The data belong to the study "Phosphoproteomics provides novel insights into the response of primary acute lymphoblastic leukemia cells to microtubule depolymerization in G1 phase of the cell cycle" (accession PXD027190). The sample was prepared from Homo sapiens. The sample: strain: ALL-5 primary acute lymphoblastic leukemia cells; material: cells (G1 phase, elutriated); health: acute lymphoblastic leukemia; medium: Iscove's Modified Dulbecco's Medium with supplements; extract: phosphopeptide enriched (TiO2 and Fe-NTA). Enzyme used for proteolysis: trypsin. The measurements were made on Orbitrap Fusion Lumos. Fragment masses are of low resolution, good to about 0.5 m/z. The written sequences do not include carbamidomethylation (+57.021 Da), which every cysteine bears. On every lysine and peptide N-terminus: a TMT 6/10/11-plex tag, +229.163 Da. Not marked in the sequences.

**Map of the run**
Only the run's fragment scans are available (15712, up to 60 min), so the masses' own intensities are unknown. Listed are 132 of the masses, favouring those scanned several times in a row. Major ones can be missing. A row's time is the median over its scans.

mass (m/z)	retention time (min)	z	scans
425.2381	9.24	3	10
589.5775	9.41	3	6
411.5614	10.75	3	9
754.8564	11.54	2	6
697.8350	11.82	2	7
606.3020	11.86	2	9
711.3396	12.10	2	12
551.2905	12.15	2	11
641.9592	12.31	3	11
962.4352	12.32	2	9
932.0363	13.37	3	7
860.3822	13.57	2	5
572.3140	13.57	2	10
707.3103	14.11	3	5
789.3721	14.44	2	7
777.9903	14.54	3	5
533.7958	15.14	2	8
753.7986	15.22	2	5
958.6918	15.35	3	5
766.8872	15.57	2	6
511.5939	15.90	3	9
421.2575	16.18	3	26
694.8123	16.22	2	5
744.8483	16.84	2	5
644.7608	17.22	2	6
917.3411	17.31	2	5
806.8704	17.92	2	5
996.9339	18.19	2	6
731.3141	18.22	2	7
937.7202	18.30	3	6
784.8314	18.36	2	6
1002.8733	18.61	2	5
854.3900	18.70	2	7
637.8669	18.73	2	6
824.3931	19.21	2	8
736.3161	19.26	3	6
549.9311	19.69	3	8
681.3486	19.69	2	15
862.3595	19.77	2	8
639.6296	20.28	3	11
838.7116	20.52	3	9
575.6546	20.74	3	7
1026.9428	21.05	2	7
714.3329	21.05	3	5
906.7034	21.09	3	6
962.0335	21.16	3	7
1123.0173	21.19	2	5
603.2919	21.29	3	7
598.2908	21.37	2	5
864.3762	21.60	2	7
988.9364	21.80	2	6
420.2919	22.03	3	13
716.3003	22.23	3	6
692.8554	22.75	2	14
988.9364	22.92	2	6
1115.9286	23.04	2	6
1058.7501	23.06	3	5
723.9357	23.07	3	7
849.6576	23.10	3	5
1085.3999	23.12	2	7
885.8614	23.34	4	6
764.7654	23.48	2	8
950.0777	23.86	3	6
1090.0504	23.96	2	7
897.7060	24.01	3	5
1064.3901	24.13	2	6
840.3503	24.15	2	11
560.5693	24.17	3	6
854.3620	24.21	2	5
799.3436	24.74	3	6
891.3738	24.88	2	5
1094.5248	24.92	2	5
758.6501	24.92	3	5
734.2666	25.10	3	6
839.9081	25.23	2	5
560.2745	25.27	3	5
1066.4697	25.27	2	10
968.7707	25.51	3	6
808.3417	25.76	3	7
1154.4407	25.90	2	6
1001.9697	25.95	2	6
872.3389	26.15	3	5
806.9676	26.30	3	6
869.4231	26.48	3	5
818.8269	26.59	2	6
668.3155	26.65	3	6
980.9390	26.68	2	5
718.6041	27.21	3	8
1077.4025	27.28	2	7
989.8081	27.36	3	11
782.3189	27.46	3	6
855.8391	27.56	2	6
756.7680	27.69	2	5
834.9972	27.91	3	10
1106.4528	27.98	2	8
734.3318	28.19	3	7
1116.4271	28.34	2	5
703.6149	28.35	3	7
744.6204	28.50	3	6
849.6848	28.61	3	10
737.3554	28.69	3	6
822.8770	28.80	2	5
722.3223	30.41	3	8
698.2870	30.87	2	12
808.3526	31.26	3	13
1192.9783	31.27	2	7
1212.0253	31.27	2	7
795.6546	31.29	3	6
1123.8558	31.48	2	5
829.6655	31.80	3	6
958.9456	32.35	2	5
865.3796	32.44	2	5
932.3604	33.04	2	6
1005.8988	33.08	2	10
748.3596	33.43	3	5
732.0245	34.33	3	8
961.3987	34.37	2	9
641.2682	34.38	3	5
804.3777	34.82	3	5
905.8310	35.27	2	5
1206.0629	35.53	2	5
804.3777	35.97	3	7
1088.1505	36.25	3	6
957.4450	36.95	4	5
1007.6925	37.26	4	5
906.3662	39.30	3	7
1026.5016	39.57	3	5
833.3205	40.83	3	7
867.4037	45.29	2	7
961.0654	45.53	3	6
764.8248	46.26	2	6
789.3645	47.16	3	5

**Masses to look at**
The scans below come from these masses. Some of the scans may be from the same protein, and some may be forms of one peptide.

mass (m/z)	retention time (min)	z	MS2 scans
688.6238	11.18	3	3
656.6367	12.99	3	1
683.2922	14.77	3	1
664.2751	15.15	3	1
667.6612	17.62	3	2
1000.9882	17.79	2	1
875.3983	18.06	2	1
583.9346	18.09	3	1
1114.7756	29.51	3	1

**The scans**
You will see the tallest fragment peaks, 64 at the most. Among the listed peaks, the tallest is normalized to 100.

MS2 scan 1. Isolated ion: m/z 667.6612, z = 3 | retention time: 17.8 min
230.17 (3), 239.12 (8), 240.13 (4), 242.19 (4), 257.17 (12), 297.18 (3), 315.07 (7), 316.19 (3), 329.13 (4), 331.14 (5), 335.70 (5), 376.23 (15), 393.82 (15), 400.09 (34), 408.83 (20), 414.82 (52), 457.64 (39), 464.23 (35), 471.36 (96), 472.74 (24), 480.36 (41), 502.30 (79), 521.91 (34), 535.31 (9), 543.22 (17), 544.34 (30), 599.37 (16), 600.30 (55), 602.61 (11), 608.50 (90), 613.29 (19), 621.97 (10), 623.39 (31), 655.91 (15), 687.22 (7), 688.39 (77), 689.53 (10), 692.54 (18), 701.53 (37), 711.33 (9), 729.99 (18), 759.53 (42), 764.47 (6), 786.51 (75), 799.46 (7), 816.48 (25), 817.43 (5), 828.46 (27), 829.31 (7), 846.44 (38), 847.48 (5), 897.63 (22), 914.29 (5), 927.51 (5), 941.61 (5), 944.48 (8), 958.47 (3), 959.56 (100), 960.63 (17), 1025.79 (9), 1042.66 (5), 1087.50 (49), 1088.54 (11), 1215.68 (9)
Hits:
  TGGADQSLQQGEGS[Phospho]K (very strong, 99%)
Ions assigned: 959.56 b8, 471.36 b8-H2O²⁺, 608.50 b10²⁺, 502.30 y3-H3PO4, 688.39 y5-H3PO4, 786.51 y5, 600.30 y3, 414.82 b7-H2O²⁺, 1087.50 b9, 759.53 b6, 480.36 b8²⁺, 846.44 b7, 701.53 b12²⁺, 521.91 y7²⁺, 544.34 b9²⁺, 828.46 b7-H2O, 816.48 y6-H3PO4, 472.74 y7-H3PO4²⁺, 408.83 y6-H3PO4²⁺, 729.99 b13²⁺ or y12-H3PO4²⁺, 692.54 b12-H2O²⁺, 543.22 y2, 960.63 b8+i, 599.37 b10-H2O²⁺, 393.82 y5²⁺, 376.23 y1, 1088.54 b9+i, 621.97 y9²⁺, 689.53 y5-H3PO4+i, 535.31 b9-H2O²⁺, 1215.68 b10, 711.33 y4-H2O, 944.48 y7-H3PO4, 829.31 b7-H2O+i, 764.47 b14-H3PO4²⁺, 1042.66 y7, 941.61 b8-H2O, 914.29 y6, 847.48 b7+i, 331.14 b1, 817.43 y6-H3PO4+i

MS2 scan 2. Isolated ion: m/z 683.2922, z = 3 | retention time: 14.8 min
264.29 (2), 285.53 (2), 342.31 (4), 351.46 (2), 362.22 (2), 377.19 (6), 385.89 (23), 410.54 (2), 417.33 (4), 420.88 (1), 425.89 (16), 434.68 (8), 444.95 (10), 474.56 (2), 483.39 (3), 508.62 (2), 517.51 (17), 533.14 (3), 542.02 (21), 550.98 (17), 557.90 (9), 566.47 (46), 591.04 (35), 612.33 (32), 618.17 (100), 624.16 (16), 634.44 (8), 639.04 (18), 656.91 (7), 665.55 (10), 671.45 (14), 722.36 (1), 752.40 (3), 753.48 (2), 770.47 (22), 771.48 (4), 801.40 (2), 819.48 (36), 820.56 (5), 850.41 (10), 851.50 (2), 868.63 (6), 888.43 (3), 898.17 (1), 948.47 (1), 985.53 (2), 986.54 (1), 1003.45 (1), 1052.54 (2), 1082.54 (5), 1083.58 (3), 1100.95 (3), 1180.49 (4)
Hits:
  RNS[Phospho]NSPPS[Phospho]PSSMNQR (moderate, 75%)
  RNSNS[Phospho]PPS[Phospho]PSSMNQR (very weak, 15%)
  RNS[Phospho]NS[Phospho]PPSPSSMNQR (very weak, 5%)
Localization is not certain.
Ions assigned for the leading candidate: 566.47 b8-H3PO4²⁺, 819.48 y7, 591.04 y10²⁺, 385.89 b5-H3PO4²⁺, 770.47 b5-H3PO4, 542.02 y10-H3PO4²⁺ or y9²⁺, 425.89 b5-H2O²⁺, 444.95 y8-H3PO4²⁺, 850.41 b5-H2O, 634.44 y11²⁺, 868.63 b5, 820.56 y7+i, 1082.54 y10-H3PO4, 771.48 b5-H3PO4+i, 417.33 y3, 1180.49 y10, 342.31 b4-H3PO4²⁺, 801.40 y7-H2O, 410.54 y7²⁺, 985.53 y9-H3PO4, 851.50 b5-H2O+i, 722.36 y6

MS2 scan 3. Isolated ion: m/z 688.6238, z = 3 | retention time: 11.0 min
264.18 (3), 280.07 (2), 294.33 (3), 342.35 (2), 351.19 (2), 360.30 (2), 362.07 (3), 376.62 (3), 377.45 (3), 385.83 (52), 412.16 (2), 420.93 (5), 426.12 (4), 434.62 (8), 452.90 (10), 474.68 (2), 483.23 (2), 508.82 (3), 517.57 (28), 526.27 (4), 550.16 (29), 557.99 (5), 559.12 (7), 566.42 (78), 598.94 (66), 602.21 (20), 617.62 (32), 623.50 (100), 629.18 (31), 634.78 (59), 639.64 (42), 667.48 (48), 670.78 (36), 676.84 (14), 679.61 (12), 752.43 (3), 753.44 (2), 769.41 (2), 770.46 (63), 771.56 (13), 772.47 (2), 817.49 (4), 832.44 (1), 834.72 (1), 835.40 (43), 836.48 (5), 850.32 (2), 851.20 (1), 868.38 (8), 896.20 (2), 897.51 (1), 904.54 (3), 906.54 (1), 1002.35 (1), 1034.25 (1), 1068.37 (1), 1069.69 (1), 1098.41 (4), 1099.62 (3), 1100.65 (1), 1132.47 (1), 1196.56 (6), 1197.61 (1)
Hits:
  RNSNS[Phospho]PPS[Phospho]PSSM[Oxidation]NQR (weak, 60%)
  RNS[Phospho]NSPPS[Phospho]PSSM[Oxidation]NQR (very weak, 30%)
Localization is not certain.
Ions assigned for the leading candidate: 566.42 b8-H3PO4²⁺, 598.94 y10²⁺, 770.46 b5-H3PO4, 385.83 b5-H3PO4²⁺, 835.40 y7, 550.16 y9²⁺ or y10-H3PO4²⁺, 771.56 b5-H3PO4+i, 452.90 y8-H3PO4²⁺, 868.38 b5, 434.62 b5²⁺ or b6-H3PO4²⁺, 1196.56 y10, 836.48 y7+i, 1098.41 y10-H3PO4, 904.54 y8-H3PO4, 294.33 b3²⁺, 1002.35 y8, 1197.61 y10+i

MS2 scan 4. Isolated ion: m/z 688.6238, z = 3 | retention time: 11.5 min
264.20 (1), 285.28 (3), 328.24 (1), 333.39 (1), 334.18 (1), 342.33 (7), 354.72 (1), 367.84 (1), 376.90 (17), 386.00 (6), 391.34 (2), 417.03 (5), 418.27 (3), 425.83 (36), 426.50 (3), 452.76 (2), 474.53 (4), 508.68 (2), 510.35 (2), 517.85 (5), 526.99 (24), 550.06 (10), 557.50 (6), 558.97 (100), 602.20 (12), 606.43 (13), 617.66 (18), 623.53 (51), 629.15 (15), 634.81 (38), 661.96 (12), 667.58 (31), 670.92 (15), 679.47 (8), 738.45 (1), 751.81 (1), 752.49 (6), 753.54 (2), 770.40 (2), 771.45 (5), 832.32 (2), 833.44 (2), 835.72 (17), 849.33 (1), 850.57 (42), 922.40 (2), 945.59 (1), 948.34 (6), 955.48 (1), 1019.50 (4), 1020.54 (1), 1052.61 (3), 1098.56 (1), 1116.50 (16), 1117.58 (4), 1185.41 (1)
Hits:
  RNS[Phospho]NS[Phospho]PPSPSSM[Oxidation]NQR (very strong, 99%)
Ions assigned: 558.97 y10²⁺, 425.83 b5-H3PO4²⁺, 667.58 b3, 1116.50 y10, 606.43 b8-H2O²⁺, 342.33 b4-H3PO4²⁺, 948.34 b5, 417.03 y3, 1019.50 y9, 1117.58 y10+i, 510.35 y9²⁺, 391.34 b4²⁺, 832.32 b13-H3PO4²⁺, 922.40 y8, 1020.54 y9+i

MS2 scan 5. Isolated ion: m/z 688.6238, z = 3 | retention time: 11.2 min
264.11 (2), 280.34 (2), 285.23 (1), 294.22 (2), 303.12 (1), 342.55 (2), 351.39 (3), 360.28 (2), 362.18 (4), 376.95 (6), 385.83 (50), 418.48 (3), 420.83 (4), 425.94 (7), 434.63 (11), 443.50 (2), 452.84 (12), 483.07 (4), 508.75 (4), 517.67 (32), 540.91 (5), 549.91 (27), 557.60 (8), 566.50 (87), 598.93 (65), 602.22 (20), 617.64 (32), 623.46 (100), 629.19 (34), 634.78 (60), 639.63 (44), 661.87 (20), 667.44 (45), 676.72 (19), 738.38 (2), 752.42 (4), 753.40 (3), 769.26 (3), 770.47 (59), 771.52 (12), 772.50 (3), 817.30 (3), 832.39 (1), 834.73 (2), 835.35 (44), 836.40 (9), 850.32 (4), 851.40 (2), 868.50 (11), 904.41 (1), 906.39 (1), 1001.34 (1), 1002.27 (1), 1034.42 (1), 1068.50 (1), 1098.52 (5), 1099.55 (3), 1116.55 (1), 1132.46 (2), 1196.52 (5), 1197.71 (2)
Hits:
  RNS[Phospho]NSPPS[Phospho]PSSM[Oxidation]NQR (weak, 55%)
  RNSNS[Phospho]PPS[Phospho]PSSM[Oxidation]NQR (weak, 45%)
Localization is not certain.
Ions assigned for the leading candidate: 566.50 b8-H3PO4²⁺, 598.93 y10²⁺, 770.47 b5-H3PO4, 385.83 b5-H3PO4²⁺, 667.44 b3, 835.35 y7, 549.91 y10-H3PO4²⁺, 771.52 b5-H3PO4+i, 452.84 y8-H3PO4²⁺, 434.63 b6-H3PO4²⁺ or b5²⁺, 868.50 b5, 836.40 y7+i, 1098.52 y10-H3PO4, 1196.52 y10, 850.32 b5-H2O, 418.48 y7²⁺, 342.55 b4-H3PO4²⁺, 851.40 b5-H2O+i, 1197.71 y10+i, 904.41 y8-H3PO4

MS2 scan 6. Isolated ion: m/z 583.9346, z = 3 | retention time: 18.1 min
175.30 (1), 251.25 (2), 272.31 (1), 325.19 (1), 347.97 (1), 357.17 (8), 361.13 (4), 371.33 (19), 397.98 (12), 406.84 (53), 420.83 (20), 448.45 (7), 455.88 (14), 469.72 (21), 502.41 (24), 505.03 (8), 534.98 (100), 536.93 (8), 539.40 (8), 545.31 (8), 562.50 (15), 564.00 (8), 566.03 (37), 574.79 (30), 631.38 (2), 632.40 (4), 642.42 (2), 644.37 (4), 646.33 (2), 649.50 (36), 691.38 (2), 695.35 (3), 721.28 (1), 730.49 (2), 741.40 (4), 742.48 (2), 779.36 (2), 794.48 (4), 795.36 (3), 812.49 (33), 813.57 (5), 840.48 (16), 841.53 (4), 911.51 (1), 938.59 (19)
Hits:
  SEES[Phospho]PVYSNSSVR (strong, 95%)
Ions assigned: 406.84 y7²⁺, 649.50 y6, 812.49 y7, 502.41 b7-H3PO4²⁺, 469.72 b6²⁺, 420.83 b6-H3PO4²⁺, 371.33 b5-H3PO4²⁺, 938.59 b6, 562.50 y5, 397.98 y7-H2O²⁺, 539.40 y10-H3PO4²⁺, 505.03 y9²⁺, 448.45 y4, 813.57 y7+i, 741.40 b5-H3PO4, 794.48 y7-H2O, 646.33 b10-H3PO4²⁺, 742.48 b4, 175.30 y1

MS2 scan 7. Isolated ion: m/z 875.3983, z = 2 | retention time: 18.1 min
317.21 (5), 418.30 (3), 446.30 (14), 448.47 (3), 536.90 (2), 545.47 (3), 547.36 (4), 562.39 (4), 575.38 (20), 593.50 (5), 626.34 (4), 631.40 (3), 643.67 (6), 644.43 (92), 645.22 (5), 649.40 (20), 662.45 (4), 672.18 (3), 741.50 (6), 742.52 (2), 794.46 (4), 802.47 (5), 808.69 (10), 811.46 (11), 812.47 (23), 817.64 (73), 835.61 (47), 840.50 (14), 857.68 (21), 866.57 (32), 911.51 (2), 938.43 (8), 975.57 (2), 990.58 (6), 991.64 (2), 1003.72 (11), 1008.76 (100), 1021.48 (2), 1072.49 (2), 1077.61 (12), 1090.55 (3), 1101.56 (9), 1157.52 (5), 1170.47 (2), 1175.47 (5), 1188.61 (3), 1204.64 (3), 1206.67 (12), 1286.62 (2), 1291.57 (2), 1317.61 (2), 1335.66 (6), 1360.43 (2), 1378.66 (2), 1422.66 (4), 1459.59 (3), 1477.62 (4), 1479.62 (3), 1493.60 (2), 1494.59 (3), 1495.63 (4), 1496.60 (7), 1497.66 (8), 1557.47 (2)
The same neutral mass as scan 6, in a different charge state and at about the same time. Shared peaks include scan 6's b6, y4, y5, y6 and y7.
Hits:
  SEES[Phospho]PVYSNSSVR (very strong, 99%)
Ions assigned: 1008.76 y9, 644.43 b4-H3PO4, 866.57 precursor-H2O²⁺, 812.47 y7, 575.38 b3, 649.40 y6, 446.30 b2, 840.50 b6-H3PO4, 1206.67 y11-H3PO4, 1077.61 y10-H3PO4, 811.46 a5, 1101.56 b7, 938.43 b6, 741.50 b5-H3PO4, 1335.66 y12-H3PO4, 990.58 y9-H2O, 1157.52 y10-H2O, 1175.47 y10, 317.21 b1, 547.36 a3, 562.39 y5, 794.46 y7-H2O, 1204.64 b9-H3PO4, 448.47 y4, 418.30 a2, 631.40 y6-H2O, 1188.61 b8, 1090.55 b8-H3PO4, 1459.59 b11-NH3, 911.51 y8, 1291.57 b10-H3PO4, 1378.66 b11-H3PO4, 1170.47 b8-H2O, 1286.62 y11-H2O, 742.52 b5-H3PO4+i

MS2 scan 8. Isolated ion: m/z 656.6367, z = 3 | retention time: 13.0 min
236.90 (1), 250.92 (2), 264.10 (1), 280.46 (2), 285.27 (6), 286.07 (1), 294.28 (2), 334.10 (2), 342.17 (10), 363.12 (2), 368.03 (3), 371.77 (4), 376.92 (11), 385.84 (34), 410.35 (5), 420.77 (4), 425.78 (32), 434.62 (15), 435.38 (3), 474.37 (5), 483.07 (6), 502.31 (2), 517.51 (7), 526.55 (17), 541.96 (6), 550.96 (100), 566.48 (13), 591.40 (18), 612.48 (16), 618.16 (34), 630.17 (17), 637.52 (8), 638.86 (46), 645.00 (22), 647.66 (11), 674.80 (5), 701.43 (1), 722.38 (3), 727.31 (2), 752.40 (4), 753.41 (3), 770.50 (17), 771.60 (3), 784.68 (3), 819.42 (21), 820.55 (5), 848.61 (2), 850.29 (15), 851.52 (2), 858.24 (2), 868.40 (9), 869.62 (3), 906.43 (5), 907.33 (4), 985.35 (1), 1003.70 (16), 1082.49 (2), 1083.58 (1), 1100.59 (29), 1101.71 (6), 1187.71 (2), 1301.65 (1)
Hits:
  RNS[Phospho]NSPPSPSSMNQR (strong, 95%)
Ions assigned: 550.96 y10²⁺, 618.16 b10-H3PO4²⁺, 385.84 b5-H3PO4²⁺, 425.78 b5-H2O²⁺, 1100.59 y10, 819.42 y7, 770.50 b5-H3PO4, 526.55 b8-H3PO4²⁺, 434.62 b6-H3PO4²⁺ or b5²⁺, 566.48 b8-H2O²⁺, 342.17 b4-H3PO4²⁺, 868.40 b5, 541.96 y10-H2O²⁺, 1101.71 y10+i, 410.35 y7²⁺, 820.55 y7+i, 906.43 y8, 771.60 b5-H3PO4+i, 722.38 y6, 784.68 b13-H3PO4²⁺, 502.31 y9²⁺, 334.10 b3²⁺, 848.61 b14-H3PO4²⁺, 1301.65 y12

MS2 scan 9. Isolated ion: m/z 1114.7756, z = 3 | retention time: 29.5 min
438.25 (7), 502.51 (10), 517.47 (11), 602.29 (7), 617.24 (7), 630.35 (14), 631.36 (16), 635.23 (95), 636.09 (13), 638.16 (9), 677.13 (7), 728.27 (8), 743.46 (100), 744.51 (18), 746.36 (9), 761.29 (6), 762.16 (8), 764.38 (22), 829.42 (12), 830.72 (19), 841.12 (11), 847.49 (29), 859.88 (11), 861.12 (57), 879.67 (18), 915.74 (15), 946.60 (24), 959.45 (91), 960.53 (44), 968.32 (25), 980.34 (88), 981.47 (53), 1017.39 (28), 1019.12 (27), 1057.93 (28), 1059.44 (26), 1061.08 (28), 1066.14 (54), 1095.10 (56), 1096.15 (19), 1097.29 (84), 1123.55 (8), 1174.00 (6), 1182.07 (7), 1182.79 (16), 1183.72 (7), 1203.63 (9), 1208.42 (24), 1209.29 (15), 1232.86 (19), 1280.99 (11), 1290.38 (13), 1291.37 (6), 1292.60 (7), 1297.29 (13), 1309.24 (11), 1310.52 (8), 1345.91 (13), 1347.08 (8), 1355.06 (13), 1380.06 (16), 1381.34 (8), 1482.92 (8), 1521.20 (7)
Hits:
  TGEILSES[Phospho]SM[Oxidation]ENDDEATEVTDEPM[Oxidation]EQD (weak, 45%)
  TGEILSESS[Phospho]M[Oxidation]ENDDEATEVTDEPM[Oxidation]EQD (weak, 40%)
Localization is not certain.
Ions assigned for the leading candidate: 743.46 b5, 635.23 y5, 959.45 b7, 980.34 y8, 981.47 y8+i, 960.53 b7+i, 1017.39 b16²⁺, 1019.12 b17-H3PO4²⁺, 968.32 b16-H3PO4²⁺, 1208.42 y10, 764.38 y6, 1232.86 b20²⁺, 744.51 b5+i, 1209.29 y10+i, 630.35 b4, 1290.38 b21²⁺, 636.09 y5+i, 517.47 b3, 859.88 b13²⁺, 1280.99 b21-H2O²⁺, 746.36 y6-H2O or y13-H2O²⁺, 1123.55 b18-H2O²⁺, 1182.07 b19²⁺, 617.24 y5-H2O, 602.29 a4, 1292.60 y11-NH3

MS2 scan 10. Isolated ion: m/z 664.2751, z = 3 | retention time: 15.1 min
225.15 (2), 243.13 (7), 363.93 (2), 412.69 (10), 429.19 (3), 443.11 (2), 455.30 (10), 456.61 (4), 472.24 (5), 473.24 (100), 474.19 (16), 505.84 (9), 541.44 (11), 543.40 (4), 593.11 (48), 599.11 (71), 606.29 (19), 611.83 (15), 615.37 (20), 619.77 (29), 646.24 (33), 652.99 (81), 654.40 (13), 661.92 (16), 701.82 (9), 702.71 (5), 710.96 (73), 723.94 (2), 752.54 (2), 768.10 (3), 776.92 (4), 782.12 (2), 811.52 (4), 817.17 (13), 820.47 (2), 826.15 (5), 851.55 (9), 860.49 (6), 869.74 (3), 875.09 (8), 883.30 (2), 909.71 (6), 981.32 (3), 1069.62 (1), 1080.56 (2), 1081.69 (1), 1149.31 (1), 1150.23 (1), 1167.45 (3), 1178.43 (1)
Hits:
  SSS[Phospho]PRGEASS[Phospho]LNGESH (weak, 55%)
  SSS[Phospho]PRGEAS[Phospho]SLNGESH (very weak, 25%)
  S[Phospho]SSPRGEASS[Phospho]LNGESH (very weak, 5%)
  SS[Phospho]SPRGEASS[Phospho]LNGESH (very weak, 5%)
Localization is not certain.
Ions assigned for the leading candidate: 473.24 b3-H3PO4, 710.96 y13²⁺, 619.77 b10-H3PO4²⁺, 474.19 b3-H3PO4+i, 661.92 y13-H3PO4²⁺, 541.44 b8²⁺, 505.84 b7²⁺, 701.82 y13-H2O²⁺, 875.09 b14²⁺, 243.13 y2, 826.15 b14-H3PO4²⁺, 456.61 b7-H3PO4²⁺, 869.74 b15-H3PO4²⁺, 429.19 y4, 1167.45 y11, 981.32 y9, 225.15 y2-H2O, 363.93 b5-H3PO4²⁺, 883.30 y9-H3PO4

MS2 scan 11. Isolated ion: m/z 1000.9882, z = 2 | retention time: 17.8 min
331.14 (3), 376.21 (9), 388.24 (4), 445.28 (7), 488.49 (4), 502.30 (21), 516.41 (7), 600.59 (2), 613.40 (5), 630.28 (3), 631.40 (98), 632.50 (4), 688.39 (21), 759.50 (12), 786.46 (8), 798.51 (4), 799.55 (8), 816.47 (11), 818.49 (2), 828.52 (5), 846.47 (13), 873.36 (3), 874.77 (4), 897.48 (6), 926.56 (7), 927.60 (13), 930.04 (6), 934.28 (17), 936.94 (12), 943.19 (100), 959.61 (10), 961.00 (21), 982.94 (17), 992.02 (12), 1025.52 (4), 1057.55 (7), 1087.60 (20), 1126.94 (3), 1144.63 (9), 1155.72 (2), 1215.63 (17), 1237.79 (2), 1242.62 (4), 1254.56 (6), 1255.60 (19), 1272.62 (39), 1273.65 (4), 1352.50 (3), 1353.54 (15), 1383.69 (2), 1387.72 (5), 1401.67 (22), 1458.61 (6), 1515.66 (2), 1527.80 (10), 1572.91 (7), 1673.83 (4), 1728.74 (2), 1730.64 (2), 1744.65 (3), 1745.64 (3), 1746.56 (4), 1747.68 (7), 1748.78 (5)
Same neutral mass as scan 1, in a different charge state and at about the same time. The peaks in common include that scan's b6, b7, b8, b9, b10, y1, y3 and y5.
Hits:
  TGGADQSLQQGEGS[Phospho]K (very strong, 99%)
Ions assigned: 631.40 b5, 1272.62 b11, 1401.67 b12, 502.30 y3-H3PO4, 688.39 y5-H3PO4, 1087.60 b9, 1255.60 b11-NH3, 1215.63 b10, 1353.54 y10-NH3, 846.47 b7, 992.02 precursor-H2O²⁺, 759.50 b6, 816.47 y6-H3PO4, 1527.80 b14-H3PO4, 959.61 b8, 376.21 y1, 1144.63 y9-H3PO4, 786.46 y5, 1572.91 y14-H3PO4, 1057.55 y8-H3PO4, 516.41 b4, 1254.56 b11-H2O, 897.48 y6-NH3, 613.40 b5-H2O, 1387.72 y11-H3PO4, 828.52 b7-H2O, 632.50 b5+i, 1242.62 y9, 1273.65 b11+i, 1025.52 y7-NH3, 488.49 a4, 388.24 b2, 331.14 b1, 1155.72 y8, 818.49 a7, 600.59 y3, 1383.69 b12-H2O, 1515.66 y13-H3PO4

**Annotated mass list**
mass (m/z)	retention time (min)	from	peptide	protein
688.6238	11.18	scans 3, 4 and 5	RNS[Phospho]NS[Phospho]PPSPSSM[Oxidation]NQR	IRF2BP2
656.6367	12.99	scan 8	RNS[Phospho]NSPPSPSSMNQR	IRF2BP2
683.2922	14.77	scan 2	RNS[Phospho]NSPPS[Phospho]PSSMNQR (site uncertain)	IRF2BP2
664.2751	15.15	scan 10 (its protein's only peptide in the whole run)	SSS[Phospho]PRGEASS[Phospho]LNGESH (site uncertain)	YAF2 (rests on one peptide)
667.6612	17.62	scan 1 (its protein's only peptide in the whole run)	TGGADQSLQQGEGS[Phospho]K	SRP19 (rests on one peptide)
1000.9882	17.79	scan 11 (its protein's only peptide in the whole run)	TGGADQSLQQGEGS[Phospho]K	SRP19 (rests on one peptide)
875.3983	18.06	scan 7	SEES[Phospho]PVYSNSSVR	CENPC
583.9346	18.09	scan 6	SEES[Phospho]PVYSNSSVR	CENPC
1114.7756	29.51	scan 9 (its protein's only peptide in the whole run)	TGEILSES[Phospho]SM[Oxidation]ENDDEATEVTDEPM[Oxidation]EQD (site uncertain)	PPP4R2 (rests on one peptide)